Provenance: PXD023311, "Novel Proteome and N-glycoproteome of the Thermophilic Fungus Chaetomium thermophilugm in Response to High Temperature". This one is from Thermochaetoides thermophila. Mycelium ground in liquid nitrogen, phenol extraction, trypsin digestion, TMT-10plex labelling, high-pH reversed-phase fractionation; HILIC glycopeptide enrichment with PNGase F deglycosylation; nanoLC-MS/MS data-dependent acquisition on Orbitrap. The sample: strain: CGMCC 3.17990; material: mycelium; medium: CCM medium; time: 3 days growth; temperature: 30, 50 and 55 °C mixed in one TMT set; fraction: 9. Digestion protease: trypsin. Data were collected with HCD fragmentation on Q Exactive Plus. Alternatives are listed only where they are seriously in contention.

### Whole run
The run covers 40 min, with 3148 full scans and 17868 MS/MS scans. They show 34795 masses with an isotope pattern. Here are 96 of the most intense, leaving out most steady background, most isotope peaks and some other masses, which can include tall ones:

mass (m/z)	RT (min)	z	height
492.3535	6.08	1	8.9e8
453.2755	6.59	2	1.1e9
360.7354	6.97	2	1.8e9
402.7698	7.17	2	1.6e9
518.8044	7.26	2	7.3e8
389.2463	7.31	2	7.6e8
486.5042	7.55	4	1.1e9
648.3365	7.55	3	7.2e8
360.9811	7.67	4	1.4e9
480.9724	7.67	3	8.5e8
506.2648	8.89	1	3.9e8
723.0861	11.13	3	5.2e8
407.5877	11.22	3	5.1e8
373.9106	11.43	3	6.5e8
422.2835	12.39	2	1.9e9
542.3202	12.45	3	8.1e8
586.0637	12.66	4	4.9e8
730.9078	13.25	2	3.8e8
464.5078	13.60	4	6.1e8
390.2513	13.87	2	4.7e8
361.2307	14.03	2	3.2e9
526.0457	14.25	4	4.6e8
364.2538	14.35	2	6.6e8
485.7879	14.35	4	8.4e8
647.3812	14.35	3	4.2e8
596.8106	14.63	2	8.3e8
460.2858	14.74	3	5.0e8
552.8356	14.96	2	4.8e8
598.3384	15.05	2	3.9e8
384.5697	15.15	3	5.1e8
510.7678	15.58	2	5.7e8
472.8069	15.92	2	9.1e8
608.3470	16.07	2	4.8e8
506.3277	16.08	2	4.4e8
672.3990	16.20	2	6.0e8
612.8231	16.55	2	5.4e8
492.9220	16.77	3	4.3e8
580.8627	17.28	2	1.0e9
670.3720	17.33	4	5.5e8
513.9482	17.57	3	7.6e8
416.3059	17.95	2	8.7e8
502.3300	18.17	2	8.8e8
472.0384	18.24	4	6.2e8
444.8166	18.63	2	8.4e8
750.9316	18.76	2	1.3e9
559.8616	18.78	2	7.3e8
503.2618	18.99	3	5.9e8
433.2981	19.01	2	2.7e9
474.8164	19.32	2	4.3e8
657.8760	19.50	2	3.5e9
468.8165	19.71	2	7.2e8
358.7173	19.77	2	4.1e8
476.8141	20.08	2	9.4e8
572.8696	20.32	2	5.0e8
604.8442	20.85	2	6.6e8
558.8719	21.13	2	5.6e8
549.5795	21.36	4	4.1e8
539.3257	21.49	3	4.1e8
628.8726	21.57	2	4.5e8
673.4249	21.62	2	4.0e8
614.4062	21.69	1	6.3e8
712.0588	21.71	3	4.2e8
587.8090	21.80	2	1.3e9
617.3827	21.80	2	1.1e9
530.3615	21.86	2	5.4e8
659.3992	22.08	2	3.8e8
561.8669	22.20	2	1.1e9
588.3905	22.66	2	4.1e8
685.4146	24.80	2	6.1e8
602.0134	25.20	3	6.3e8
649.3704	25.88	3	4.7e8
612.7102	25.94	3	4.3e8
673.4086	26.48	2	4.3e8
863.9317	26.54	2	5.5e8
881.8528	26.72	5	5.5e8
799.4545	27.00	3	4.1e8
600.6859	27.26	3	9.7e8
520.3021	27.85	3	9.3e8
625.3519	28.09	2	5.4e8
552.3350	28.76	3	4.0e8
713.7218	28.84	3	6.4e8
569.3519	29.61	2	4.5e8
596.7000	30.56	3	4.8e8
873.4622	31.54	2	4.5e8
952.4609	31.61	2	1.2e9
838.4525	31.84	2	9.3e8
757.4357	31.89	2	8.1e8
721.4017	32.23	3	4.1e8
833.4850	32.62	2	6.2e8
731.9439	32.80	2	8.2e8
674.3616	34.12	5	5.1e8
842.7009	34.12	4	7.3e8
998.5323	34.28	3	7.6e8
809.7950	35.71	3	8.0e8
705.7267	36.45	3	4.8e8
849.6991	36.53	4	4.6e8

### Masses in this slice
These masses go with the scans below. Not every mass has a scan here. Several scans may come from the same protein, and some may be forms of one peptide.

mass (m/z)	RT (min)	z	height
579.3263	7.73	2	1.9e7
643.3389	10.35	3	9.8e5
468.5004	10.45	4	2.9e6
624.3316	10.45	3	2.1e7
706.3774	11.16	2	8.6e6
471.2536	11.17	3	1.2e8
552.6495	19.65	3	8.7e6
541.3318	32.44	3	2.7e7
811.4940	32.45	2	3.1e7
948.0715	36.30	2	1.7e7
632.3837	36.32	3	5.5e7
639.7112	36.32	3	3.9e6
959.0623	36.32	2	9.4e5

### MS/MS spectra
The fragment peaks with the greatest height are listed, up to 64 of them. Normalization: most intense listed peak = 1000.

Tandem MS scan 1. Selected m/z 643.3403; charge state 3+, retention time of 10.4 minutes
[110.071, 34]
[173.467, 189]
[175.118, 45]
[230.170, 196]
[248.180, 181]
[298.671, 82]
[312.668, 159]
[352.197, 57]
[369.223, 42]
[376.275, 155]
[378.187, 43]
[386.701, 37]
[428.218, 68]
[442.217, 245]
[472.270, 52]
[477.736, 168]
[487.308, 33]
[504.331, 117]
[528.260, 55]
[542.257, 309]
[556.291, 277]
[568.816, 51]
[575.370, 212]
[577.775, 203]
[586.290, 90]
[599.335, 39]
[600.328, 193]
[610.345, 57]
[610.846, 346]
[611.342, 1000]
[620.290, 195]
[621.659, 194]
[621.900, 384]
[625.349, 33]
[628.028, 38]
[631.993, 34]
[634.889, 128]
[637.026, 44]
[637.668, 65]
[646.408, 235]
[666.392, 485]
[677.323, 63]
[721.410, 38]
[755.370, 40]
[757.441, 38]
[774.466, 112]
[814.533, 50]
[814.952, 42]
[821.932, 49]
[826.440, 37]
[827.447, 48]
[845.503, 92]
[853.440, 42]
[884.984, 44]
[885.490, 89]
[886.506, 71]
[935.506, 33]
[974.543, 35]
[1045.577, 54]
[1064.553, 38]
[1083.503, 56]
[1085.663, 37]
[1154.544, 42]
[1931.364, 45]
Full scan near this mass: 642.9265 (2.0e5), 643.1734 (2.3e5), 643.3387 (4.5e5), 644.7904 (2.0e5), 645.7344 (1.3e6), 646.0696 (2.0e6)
Possible identities:
- [+229.1629]-AEH[+57.0215]MQAEAQAAQK[+229.1629] | likely, 65%
- [+229.1629]-AE[+57.0215]HMQAEAQAAQK[+229.1629] | unlikely, 10%
- none of these | unlikely, 25%
The site of the modification is ambiguous.
Labelled peaks under the best match:
imm H 110.071
whole tag 230.170
b3^2 312.668
y1 376.275
b4^2 378.187
b5^2 442.217
b6^2 477.736
y2-NH3 487.308
y2 504.331
b7^2 542.257
y3 575.370
b8^2 577.775
p-NH3^3 637.668
y4 646.408
b10^2 677.323
b4 755.370
y5-NH3 757.441
y5 774.466
y6 845.503
y7 974.543
y8 1045.577
b7 1083.503
b8 1154.544

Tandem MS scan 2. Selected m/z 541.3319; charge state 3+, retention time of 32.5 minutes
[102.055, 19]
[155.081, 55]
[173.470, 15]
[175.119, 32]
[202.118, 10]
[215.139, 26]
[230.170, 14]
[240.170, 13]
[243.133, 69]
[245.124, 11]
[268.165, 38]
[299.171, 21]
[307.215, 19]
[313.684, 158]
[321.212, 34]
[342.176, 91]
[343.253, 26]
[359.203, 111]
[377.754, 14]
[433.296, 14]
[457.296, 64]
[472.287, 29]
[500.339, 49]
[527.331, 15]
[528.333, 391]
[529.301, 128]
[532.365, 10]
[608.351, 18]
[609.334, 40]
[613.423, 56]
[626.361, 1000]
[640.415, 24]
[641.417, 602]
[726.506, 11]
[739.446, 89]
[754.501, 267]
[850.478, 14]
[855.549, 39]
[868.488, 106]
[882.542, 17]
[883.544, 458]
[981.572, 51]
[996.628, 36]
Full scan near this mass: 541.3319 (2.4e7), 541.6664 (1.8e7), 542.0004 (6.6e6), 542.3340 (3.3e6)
Possible identities:
- [+229.1629]-INAIIELPGLPSR | confident, 99%
Labelled peaks:
imm E 102.055
internal PG 155.081
y1 175.119
internal IE-CO 215.139
whole tag 230.170
internal IE 243.133
y2-NH3 245.124
internal LPG 268.165
internal NAI 299.171
y6^2 313.684
y3-NH3 342.176
b1 343.253
y3 359.203
b2 457.296
y4 472.287
a3 500.339
b3 528.333
y6-H2O 608.351
y6-NH3 609.334
a4 613.423
y6 626.361
b4 641.417
a5 726.506
y7 739.446
b5 754.501
y8-H2O 850.478
a6 855.549
y8 868.488
b6 883.544
y9 981.572
b7 996.628

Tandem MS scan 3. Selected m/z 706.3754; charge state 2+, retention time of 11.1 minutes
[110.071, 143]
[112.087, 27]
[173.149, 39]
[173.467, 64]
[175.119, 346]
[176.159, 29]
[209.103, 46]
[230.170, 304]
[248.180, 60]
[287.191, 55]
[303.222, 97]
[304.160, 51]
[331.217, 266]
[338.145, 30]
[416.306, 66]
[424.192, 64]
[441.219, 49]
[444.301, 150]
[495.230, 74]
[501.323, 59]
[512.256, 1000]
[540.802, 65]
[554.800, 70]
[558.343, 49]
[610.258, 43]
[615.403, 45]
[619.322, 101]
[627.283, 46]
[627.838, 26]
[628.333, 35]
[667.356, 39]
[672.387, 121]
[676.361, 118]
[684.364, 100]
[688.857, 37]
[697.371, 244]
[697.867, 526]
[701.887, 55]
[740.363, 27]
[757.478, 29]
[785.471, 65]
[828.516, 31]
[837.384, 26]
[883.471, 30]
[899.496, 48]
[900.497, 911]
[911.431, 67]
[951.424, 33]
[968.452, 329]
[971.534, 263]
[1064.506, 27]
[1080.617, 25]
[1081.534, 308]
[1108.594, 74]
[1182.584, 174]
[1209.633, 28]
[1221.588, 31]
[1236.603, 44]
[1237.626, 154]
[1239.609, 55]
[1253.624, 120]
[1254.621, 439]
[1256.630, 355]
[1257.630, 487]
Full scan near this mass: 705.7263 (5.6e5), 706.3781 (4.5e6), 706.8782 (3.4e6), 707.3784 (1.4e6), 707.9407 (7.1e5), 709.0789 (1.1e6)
Possible identities:
- [+229.1629]-TIGGNLDAHER | confident, 99%
Labelled peaks:
imm H 110.071
imm R-NH3 112.087
y1 175.119
internal AH 209.103
whole tag 230.170
a1 303.222
y2 304.160
b1 331.217
internal AHE 338.145
a2 416.306
y3-NH3 424.192
y3 441.219
b2 444.301
y4-NH3 495.230
b3 501.323
y4 512.256
b9^2 554.800
b4 558.343
y5-NH3 610.258
b10^2 619.322
y5 627.283
b5 672.387
p-H2O^2 697.371
p-NH3^2 697.867
y6 740.363
a6 757.478
b6 785.471
y7-NH3 837.384
b7-NH3 883.471
b7 900.497
y8 911.431
y9-NH3 951.424
y9 968.452
b8 971.534
y10-NH3 1064.506
y10 1081.534
b9 1108.594
a10 1209.633
b10 1237.626

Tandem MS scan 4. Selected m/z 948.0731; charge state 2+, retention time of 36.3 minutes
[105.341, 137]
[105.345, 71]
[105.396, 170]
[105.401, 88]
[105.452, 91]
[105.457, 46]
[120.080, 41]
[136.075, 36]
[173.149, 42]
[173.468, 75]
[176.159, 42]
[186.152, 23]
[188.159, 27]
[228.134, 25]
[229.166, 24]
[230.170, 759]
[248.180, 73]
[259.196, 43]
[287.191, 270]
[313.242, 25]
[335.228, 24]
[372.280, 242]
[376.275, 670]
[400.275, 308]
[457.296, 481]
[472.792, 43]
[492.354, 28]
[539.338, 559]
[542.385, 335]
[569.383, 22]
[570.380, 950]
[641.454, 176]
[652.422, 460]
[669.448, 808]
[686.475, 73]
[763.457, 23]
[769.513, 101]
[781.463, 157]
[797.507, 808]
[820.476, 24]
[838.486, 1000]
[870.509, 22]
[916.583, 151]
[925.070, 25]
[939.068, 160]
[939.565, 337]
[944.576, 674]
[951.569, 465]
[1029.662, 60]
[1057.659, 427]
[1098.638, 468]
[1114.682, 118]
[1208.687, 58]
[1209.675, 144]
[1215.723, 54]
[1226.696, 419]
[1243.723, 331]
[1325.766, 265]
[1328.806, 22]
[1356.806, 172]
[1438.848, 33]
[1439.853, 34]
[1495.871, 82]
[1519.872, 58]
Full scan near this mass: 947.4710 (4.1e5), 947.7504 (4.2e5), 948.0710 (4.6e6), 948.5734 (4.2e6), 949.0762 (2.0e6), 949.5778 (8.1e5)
Possible identities:
- [+229.1629]-GLGLVQFIGELYK[+229.1629] | confident, 99%
Labelled peaks:
imm F 120.080
imm Y 136.075
internal VQ 228.134
whole tag 230.170
a1 259.196
b1 287.191
a2 372.280
y1 376.275
b2 400.275
b3 457.296
y2 539.338
a4 542.385
b4 570.380
a5 641.454
y3 652.422
b5 669.448
y4-H2O 763.457
a6 769.513
y4 781.463
b6 797.507
y5-H2O 820.476
y5 838.486
a7 916.583
p-H2O^2 939.068
p-NH3^2 939.565
b7 944.576
y6 951.569
a8 1029.662
b8 1057.659
y7 1098.638
b9 1114.682
y8-H2O 1208.687
y8-NH3 1209.675
a10 1215.723
y8 1226.696
b10 1243.723
y9 1325.766
a11 1328.806
b11 1356.806
y10 1438.848
y10 M+1 1439.853
y11 1495.871
b12 1519.872

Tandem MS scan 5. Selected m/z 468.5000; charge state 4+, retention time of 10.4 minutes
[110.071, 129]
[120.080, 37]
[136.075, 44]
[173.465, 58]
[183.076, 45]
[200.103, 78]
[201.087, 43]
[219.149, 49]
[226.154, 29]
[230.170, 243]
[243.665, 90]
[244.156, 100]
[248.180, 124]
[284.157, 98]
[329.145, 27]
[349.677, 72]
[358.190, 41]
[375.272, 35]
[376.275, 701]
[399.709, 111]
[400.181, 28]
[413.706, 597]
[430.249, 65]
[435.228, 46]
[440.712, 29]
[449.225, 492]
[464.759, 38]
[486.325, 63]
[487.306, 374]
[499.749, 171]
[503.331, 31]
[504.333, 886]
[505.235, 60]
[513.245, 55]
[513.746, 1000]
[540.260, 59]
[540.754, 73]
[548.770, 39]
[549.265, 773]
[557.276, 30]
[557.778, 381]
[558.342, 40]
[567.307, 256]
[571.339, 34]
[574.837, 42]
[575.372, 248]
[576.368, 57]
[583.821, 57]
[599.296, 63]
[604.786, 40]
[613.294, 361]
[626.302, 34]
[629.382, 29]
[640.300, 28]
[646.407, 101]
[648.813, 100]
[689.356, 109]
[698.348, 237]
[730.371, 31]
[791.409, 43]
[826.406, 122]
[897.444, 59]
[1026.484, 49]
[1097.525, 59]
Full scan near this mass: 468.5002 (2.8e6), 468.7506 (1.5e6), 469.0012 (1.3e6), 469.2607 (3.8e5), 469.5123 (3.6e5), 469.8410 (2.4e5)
Possible identities:
- [+229.1629]-AEHMQAEAQAAQK[+229.1629] | confident, 99%
Labelled peaks:
imm H 110.071
internal AE-H2O 183.076
internal QA 200.103
internal AE 201.087
whole tag 230.170
y2-NH3^2 244.156
b3^2 284.157
internal QAE 329.145
b4^2 349.677
y1 376.275
internal QAEA 400.181
b5^2 413.706
b2 430.249
b6-NH3^2 440.712
b6^2 449.225
y2-H2O 486.325
y2-NH3 487.306
y2 504.333
b7-NH3^2 505.235
b7^2 513.746
b8-H2O^2 540.260
b8-NH3^2 540.754
b8^2 549.265
y3-NH3 558.342
b3 567.307
y3 575.372
b9-NH3^2 604.786
b9^2 613.294
y4-NH3 629.382
b10-NH3^2 640.300
y4 646.407
b10^2 648.813
b4 698.348
b5 826.406
b6 897.444
b7 1026.484
b8 1097.525

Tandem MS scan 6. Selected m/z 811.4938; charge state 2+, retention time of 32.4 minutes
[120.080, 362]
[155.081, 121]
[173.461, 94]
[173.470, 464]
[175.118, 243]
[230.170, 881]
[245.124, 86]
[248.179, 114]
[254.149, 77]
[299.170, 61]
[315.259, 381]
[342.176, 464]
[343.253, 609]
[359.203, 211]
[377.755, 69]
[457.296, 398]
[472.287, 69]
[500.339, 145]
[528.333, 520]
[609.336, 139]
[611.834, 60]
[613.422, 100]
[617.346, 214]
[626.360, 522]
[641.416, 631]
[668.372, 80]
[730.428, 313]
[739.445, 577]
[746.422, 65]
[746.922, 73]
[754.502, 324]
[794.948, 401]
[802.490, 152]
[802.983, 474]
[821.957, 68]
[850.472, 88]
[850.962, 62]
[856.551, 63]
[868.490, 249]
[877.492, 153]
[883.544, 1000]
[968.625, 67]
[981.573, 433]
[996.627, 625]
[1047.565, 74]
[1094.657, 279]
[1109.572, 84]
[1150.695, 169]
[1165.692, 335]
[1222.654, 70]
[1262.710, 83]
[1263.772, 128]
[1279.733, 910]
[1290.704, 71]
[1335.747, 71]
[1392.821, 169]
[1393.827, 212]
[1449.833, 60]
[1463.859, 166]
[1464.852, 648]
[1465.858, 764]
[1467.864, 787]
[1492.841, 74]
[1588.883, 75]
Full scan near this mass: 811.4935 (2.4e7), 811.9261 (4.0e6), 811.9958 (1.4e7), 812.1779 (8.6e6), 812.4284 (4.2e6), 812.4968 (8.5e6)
Same neutral mass as scan 2, in a different charge state and at about the same time. Recurring here: scan 2's b7, y1, y3, y4, y6, y7, y8 and y9.
Possible identities:
- [+229.1629]-INAIIELPGLPSR | confident, 99%
Labelled peaks:
internal PG 155.081
y1 175.118
whole tag 230.170
y2-NH3 245.124
internal NAI 299.170
a1 315.259
y3-NH3 342.176
b1 343.253
y3 359.203
b2 457.296
y4 472.287
a3 500.339
b3 528.333
y6-NH3 609.336
a4 613.422
y6 626.360
b4 641.416
y7 739.445
b5 754.502
p-H2O^2 802.490
p-NH3^2 802.983
y8-H2O 850.472
y8 868.490
b6 883.544
a7 968.625
y9 981.573
b7 996.627
y10 1094.657
b9 1150.695
y11 1165.692
y12-NH3 1262.710
y12 1279.733

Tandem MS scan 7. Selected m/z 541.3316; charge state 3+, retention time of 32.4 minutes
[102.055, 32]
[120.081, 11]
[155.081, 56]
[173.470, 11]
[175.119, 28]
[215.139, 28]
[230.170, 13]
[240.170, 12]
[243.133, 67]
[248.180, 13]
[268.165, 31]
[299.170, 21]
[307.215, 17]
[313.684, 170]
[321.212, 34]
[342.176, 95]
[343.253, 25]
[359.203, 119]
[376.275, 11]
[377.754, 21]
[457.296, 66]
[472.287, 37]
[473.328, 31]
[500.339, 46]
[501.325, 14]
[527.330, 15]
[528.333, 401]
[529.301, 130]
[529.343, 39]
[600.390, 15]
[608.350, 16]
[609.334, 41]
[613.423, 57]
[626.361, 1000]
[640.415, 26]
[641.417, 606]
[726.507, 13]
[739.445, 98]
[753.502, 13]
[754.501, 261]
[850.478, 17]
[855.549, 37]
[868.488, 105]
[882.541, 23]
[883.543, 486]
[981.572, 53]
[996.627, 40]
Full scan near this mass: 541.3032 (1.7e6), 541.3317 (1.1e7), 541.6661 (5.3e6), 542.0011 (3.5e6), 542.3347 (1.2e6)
Same neutral mass as scan 6, at another charge and at about the same time. The peaks in common include scan 6's b7, y1, y3, y4, y6, y7, y8 and y9.
Possible identities:
- [+229.1629]-INAIIELPGLPSR | confident, 99%
Labelled peaks:
imm E 102.055
internal PG 155.081
y1 175.119
internal IE-CO 215.139
whole tag 230.170
internal IE 243.133
internal LPG 268.165
internal NAI 299.170
y6^2 313.684
y3-NH3 342.176
b1 343.253
y3 359.203
b2 457.296
y4 472.287
a3 500.339
b3 528.333
y6-H2O 608.350
y6-NH3 609.334
a4 613.423
y6 626.361
b4 641.417
a5 726.507
y7 739.445
b5 754.501
y8-H2O 850.478
a6 855.549
y8 868.488
b6 883.543
y9 981.572
b7 996.627

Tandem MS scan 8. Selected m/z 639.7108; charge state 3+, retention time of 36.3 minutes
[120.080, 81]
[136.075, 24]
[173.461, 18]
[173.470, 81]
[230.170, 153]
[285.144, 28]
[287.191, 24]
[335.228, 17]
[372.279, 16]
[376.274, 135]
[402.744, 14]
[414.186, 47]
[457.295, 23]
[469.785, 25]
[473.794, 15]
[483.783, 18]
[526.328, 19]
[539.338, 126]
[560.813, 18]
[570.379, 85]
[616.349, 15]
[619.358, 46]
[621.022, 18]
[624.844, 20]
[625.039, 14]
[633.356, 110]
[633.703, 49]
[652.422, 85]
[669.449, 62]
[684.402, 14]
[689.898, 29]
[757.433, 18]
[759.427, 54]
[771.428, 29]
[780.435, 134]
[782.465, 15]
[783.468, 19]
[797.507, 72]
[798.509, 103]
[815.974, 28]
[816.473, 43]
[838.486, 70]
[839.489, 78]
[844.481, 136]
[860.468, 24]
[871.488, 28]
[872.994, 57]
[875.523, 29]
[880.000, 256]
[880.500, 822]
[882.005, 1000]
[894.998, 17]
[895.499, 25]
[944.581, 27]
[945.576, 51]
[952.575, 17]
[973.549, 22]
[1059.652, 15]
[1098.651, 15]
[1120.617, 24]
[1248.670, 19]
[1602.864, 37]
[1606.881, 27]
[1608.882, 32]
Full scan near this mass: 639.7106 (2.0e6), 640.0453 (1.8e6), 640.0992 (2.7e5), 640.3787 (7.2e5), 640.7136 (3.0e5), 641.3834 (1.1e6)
Compared with scan 4, this peptide measures about 21.98 Da heavier. Shared peaks include scan 4's b3, b4, b5, b6, b7, y1, y2 and y3. Moved by the same mass: scan 4's y5 to 860.468, y6 to 973.549, y7 to 1120.617, y8 to 1248.670.
Possible identities:
- [+229.1629]-GLGLVQFIGELYK[+229.1629] + a sodium ion in place of a proton (+21.982 Da) (site open) | probable, 90%
Labelled peaks:
imm F 120.080
imm Y 136.075
whole tag 230.170
b1 287.191
a2 372.279
y1 376.274
b3 457.295
y2 539.338
y7^2 560.813
b4 570.379
y8^2 624.844
p-H2O^3 633.703
y3 652.422
b5 669.449
y11^2 759.427
b6 797.507
y12^2 815.974
y12^2 M+1 816.473
y5 860.468
b7 944.581
y6 973.549
y7 1120.617
y8 1248.670

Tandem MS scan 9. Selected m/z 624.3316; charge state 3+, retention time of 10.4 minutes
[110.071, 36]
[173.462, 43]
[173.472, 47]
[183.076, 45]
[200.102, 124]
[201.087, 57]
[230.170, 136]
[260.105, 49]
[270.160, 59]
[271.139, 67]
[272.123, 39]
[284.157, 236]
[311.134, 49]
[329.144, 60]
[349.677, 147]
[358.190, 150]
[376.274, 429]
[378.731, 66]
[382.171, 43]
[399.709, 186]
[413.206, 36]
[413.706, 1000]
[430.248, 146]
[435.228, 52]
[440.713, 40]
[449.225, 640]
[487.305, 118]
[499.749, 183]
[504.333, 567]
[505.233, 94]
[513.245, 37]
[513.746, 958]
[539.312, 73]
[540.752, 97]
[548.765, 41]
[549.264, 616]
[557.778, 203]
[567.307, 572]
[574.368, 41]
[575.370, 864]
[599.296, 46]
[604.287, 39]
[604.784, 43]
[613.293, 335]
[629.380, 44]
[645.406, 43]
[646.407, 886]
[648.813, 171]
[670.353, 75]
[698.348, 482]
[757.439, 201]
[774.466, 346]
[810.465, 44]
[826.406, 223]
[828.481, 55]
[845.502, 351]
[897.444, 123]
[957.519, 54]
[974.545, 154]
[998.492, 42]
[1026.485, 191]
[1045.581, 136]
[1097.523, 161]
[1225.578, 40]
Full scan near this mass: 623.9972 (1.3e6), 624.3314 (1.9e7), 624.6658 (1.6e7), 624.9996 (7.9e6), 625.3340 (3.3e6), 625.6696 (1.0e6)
The same neutral mass as scan 5, at another charge and at about the same time. Shared peaks include that scan's b8, b8^2, b9^2, b10^2, y1, y2, y3 and y4.
Possible identities:
- [+229.1629]-AEHMQAEAQAAQK[+229.1629] | confident, 99%
Labelled peaks:
imm H 110.071
internal AE-H2O 183.076
internal QA 200.102
internal AE 201.087
whole tag 230.170
internal MQ 260.105
internal AQA 271.139
internal AEA 272.123
b3^2 284.157
internal QAE-H2O 311.134
internal QAE 329.144
b4^2 349.677
y1 376.274
b5^2 413.706
b2 430.248
b6-NH3^2 440.713
b6^2 449.225
y2-NH3 487.305
y2 504.333
b7-NH3^2 505.233
b7^2 513.746
a3 539.312
b8-NH3^2 540.752
b8^2 549.264
b3 567.307
y3 575.370
b9-H2O^2 604.287
b9-NH3^2 604.784
b9^2 613.293
y4-NH3 629.380
y4 646.407
b10^2 648.813
a4 670.353
b4 698.348
y5-NH3 757.439
y5 774.466
b5 826.406
y6-NH3 828.481
y6 845.502
b6 897.444
y7-NH3 957.519
y7 974.545
a7 998.492
b7 1026.485
y8 1045.581
b8 1097.523
b9 1225.578

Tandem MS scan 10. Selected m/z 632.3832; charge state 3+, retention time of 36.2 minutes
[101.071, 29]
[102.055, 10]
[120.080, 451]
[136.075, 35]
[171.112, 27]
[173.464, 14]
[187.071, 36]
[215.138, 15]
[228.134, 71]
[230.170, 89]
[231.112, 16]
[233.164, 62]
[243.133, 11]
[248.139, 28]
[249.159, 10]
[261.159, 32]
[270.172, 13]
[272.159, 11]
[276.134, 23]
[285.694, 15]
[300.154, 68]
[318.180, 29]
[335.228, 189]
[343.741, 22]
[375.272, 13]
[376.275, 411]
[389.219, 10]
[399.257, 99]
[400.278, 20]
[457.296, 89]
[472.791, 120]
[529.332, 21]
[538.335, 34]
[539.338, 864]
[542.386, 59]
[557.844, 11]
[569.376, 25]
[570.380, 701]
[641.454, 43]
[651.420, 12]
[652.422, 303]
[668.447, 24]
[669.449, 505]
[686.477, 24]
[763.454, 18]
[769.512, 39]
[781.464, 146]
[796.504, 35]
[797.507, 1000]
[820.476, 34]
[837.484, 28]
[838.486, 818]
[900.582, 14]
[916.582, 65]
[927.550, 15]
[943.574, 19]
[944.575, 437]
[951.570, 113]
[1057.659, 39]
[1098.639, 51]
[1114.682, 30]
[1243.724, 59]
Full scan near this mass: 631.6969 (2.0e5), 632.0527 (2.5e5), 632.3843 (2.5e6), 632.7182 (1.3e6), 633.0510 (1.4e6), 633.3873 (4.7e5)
The same neutral mass as scan 4, in a different charge state and at about the same time. Shared peaks include scan 4's b10, y1, y2, y3, y4, y5, y6 and y7.
Possible identities:
- [+229.1629]-GLGLVQFIGELYK[+229.1629] | confident, 99%
Labelled peaks:
imm Q 101.071
imm E 102.055
imm F 120.080
imm Y 136.075
internal LG 171.112
internal GE 187.071
internal EL-CO 215.138
internal VQ 228.134
whole tag 230.170
internal FI-CO 233.164
internal EL 243.133
internal QF-CO 248.139
internal FI 261.159
y2^2 270.172
internal QF 276.134
internal IGE 300.154
internal FIG 318.180
y1 376.275
internal QFI 389.219
b2 400.278
b3 457.296
y2 539.338
a4 542.386
b4 570.380
a5 641.454
y3 652.422
b5 669.449
y4-H2O 763.454
a6 769.512
y4 781.464
b6 797.507
y5-H2O 820.476
y5 838.486
a7 916.582
b7-NH3 927.550
b7 944.575
y6 951.570
b8 1057.659
y7 1098.639
b9 1114.682
b10 1243.724

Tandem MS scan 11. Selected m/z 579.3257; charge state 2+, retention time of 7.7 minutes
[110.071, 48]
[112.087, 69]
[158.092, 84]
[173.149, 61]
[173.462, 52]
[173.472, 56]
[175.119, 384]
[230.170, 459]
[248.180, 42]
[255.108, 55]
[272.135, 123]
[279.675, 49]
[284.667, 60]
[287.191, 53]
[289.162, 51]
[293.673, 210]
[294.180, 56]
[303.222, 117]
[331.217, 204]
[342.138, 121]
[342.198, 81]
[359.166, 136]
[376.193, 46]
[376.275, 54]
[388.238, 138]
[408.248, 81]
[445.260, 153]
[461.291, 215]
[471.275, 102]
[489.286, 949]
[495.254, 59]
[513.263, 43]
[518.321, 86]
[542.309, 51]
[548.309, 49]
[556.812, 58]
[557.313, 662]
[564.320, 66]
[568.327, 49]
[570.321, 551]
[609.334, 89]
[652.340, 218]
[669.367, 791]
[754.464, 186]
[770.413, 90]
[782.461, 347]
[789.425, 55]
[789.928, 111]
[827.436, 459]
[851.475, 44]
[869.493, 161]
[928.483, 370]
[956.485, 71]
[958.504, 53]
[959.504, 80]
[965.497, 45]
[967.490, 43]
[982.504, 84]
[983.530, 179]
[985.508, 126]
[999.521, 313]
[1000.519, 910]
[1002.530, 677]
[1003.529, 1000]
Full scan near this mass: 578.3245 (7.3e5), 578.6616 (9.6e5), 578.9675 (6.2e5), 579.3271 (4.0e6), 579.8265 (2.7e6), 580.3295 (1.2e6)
Possible identities:
- [+229.1629]-TGTPPVSNR | confident, 99%
Labelled peaks:
imm R-NH3 112.087
y1-NH3 158.092
y1 175.119
whole tag 230.170
y2-NH3 272.135
y2 289.162
internal PPV 294.180
a1 303.222
b1 331.217
y3-NH3 359.166
y3 376.193
b2 388.238
a3 461.291
b3-H2O 471.275
b3 489.286
internal PPVSN 495.254
b4-H2O 568.327
p-H2O^2 570.321
y6-NH3 652.340
y6 669.367
a6 754.464
y7 770.413
b6 782.461
y8 827.436
b7-H2O 851.475
b7 869.493
b8 983.530

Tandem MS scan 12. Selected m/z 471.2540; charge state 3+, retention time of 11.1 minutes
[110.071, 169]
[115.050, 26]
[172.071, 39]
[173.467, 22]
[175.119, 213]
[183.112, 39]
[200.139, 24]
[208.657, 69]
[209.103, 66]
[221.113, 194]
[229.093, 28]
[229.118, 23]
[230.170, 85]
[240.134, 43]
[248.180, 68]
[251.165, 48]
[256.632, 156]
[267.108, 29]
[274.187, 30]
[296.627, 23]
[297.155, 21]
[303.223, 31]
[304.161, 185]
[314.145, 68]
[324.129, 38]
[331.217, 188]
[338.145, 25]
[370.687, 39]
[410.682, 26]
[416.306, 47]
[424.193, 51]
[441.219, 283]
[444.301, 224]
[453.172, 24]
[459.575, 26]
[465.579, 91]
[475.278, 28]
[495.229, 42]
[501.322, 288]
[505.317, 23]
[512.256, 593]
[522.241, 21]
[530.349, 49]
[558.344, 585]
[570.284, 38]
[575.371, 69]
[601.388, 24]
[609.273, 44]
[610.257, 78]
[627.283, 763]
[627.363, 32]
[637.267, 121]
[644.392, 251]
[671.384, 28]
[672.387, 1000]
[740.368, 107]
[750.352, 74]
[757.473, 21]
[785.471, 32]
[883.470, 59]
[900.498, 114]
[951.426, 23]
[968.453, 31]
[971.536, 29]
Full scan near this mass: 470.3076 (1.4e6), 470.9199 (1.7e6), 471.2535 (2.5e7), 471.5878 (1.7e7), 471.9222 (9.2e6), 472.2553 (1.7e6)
The same neutral mass as scan 3, in a different charge state and at about the same time. The peaks in common include that scan's b8, y1, y2, y3, y4, y5, y6 and y9.
Possible identities:
- [+229.1629]-TIGGNLDAHER | confident, 99%
Labelled peaks:
imm H 110.071
internal GG 115.050
internal GN 172.071
y1 175.119
internal AH 209.103
y3^2 221.113
internal GGN 229.093
internal LD 229.118
whole tag 230.170
y4^2 256.632
internal HE 267.108
a1 303.223
y2 304.161
y5^2 314.145
internal DAH 324.129
b1 331.217
internal AHE 338.145
y6^2 370.687
a2 416.306
y3-NH3 424.193
y3 441.219
b2 444.301
internal DAHE 453.172
p-NH3^3 465.579
y4-NH3 495.229
b3 501.322
y4 512.256
a4 530.349
b4 558.344
y5-H2O 609.273
y5-NH3 610.257
y5 627.283
a5 644.392
b5 672.387
y6 740.368
a6 757.473
b6 785.471
b7-NH3 883.470
b7 900.498
y9-NH3 951.426
y9 968.453
b8 971.536

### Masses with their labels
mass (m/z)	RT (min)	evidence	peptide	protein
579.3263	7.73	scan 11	[+229.1629]-TGTPPVSNR	MIF4G domain-containing protein (G0SFP0)
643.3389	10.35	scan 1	[+229.1629]-AEH[+57.0215]MQAEAQAAQK[+229.1629] (uncertain)	MIF4G domain-containing protein (G0SFP0), if the peptide is right
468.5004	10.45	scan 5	[+229.1629]-AEHMQAEAQAAQK[+229.1629]	MIF4G domain-containing protein (G0SFP0)
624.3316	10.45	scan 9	[+229.1629]-AEHMQAEAQAAQK[+229.1629]	MIF4G domain-containing protein (G0SFP0)
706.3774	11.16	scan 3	[+229.1629]-TIGGNLDAHER	MIF4G domain-containing protein (G0SFP0)
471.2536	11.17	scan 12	[+229.1629]-TIGGNLDAHER	MIF4G domain-containing protein (G0SFP0)
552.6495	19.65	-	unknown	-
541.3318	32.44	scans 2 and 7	[+229.1629]-INAIIELPGLPSR	MIF4G domain-containing protein (G0SFP0)
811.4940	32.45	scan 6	[+229.1629]-INAIIELPGLPSR	MIF4G domain-containing protein (G0SFP0)
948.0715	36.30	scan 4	[+229.1629]-GLGLVQFIGELYK[+229.1629]	MIF4G domain-containing protein (G0SFP0)
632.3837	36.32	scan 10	[+229.1629]-GLGLVQFIGELYK[+229.1629]	MIF4G domain-containing protein (G0SFP0)
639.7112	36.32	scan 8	[+229.1629]-GLGLVQFIGELYK[+229.1629] with a sodium ion in place of a proton (+21.982 Da) (unlocalised)	MIF4G domain-containing protein (G0SFP0)
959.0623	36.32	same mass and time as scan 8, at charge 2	[+229.1629]-GLGLVQFIGELYK[+229.1629], carrying a sodium ion in place of a proton (+21.982 Da) at an undetermined site	MIF4G domain-containing protein (G0SFP0)

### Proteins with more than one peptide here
- Scans 2, 3, 4, 5, 6, 7, 8, 9, 10, 11 and 12: 5 peptides of MIF4G domain-containing protein (CTHT_0071550, G0SFP0, Chaetomium thermophilum). These scans cover residues 1331-1343, 1380-1390, 1402-1414, 1447-1459 and 1553-1561 of its 1608 residues. Scan 1 may belong here too.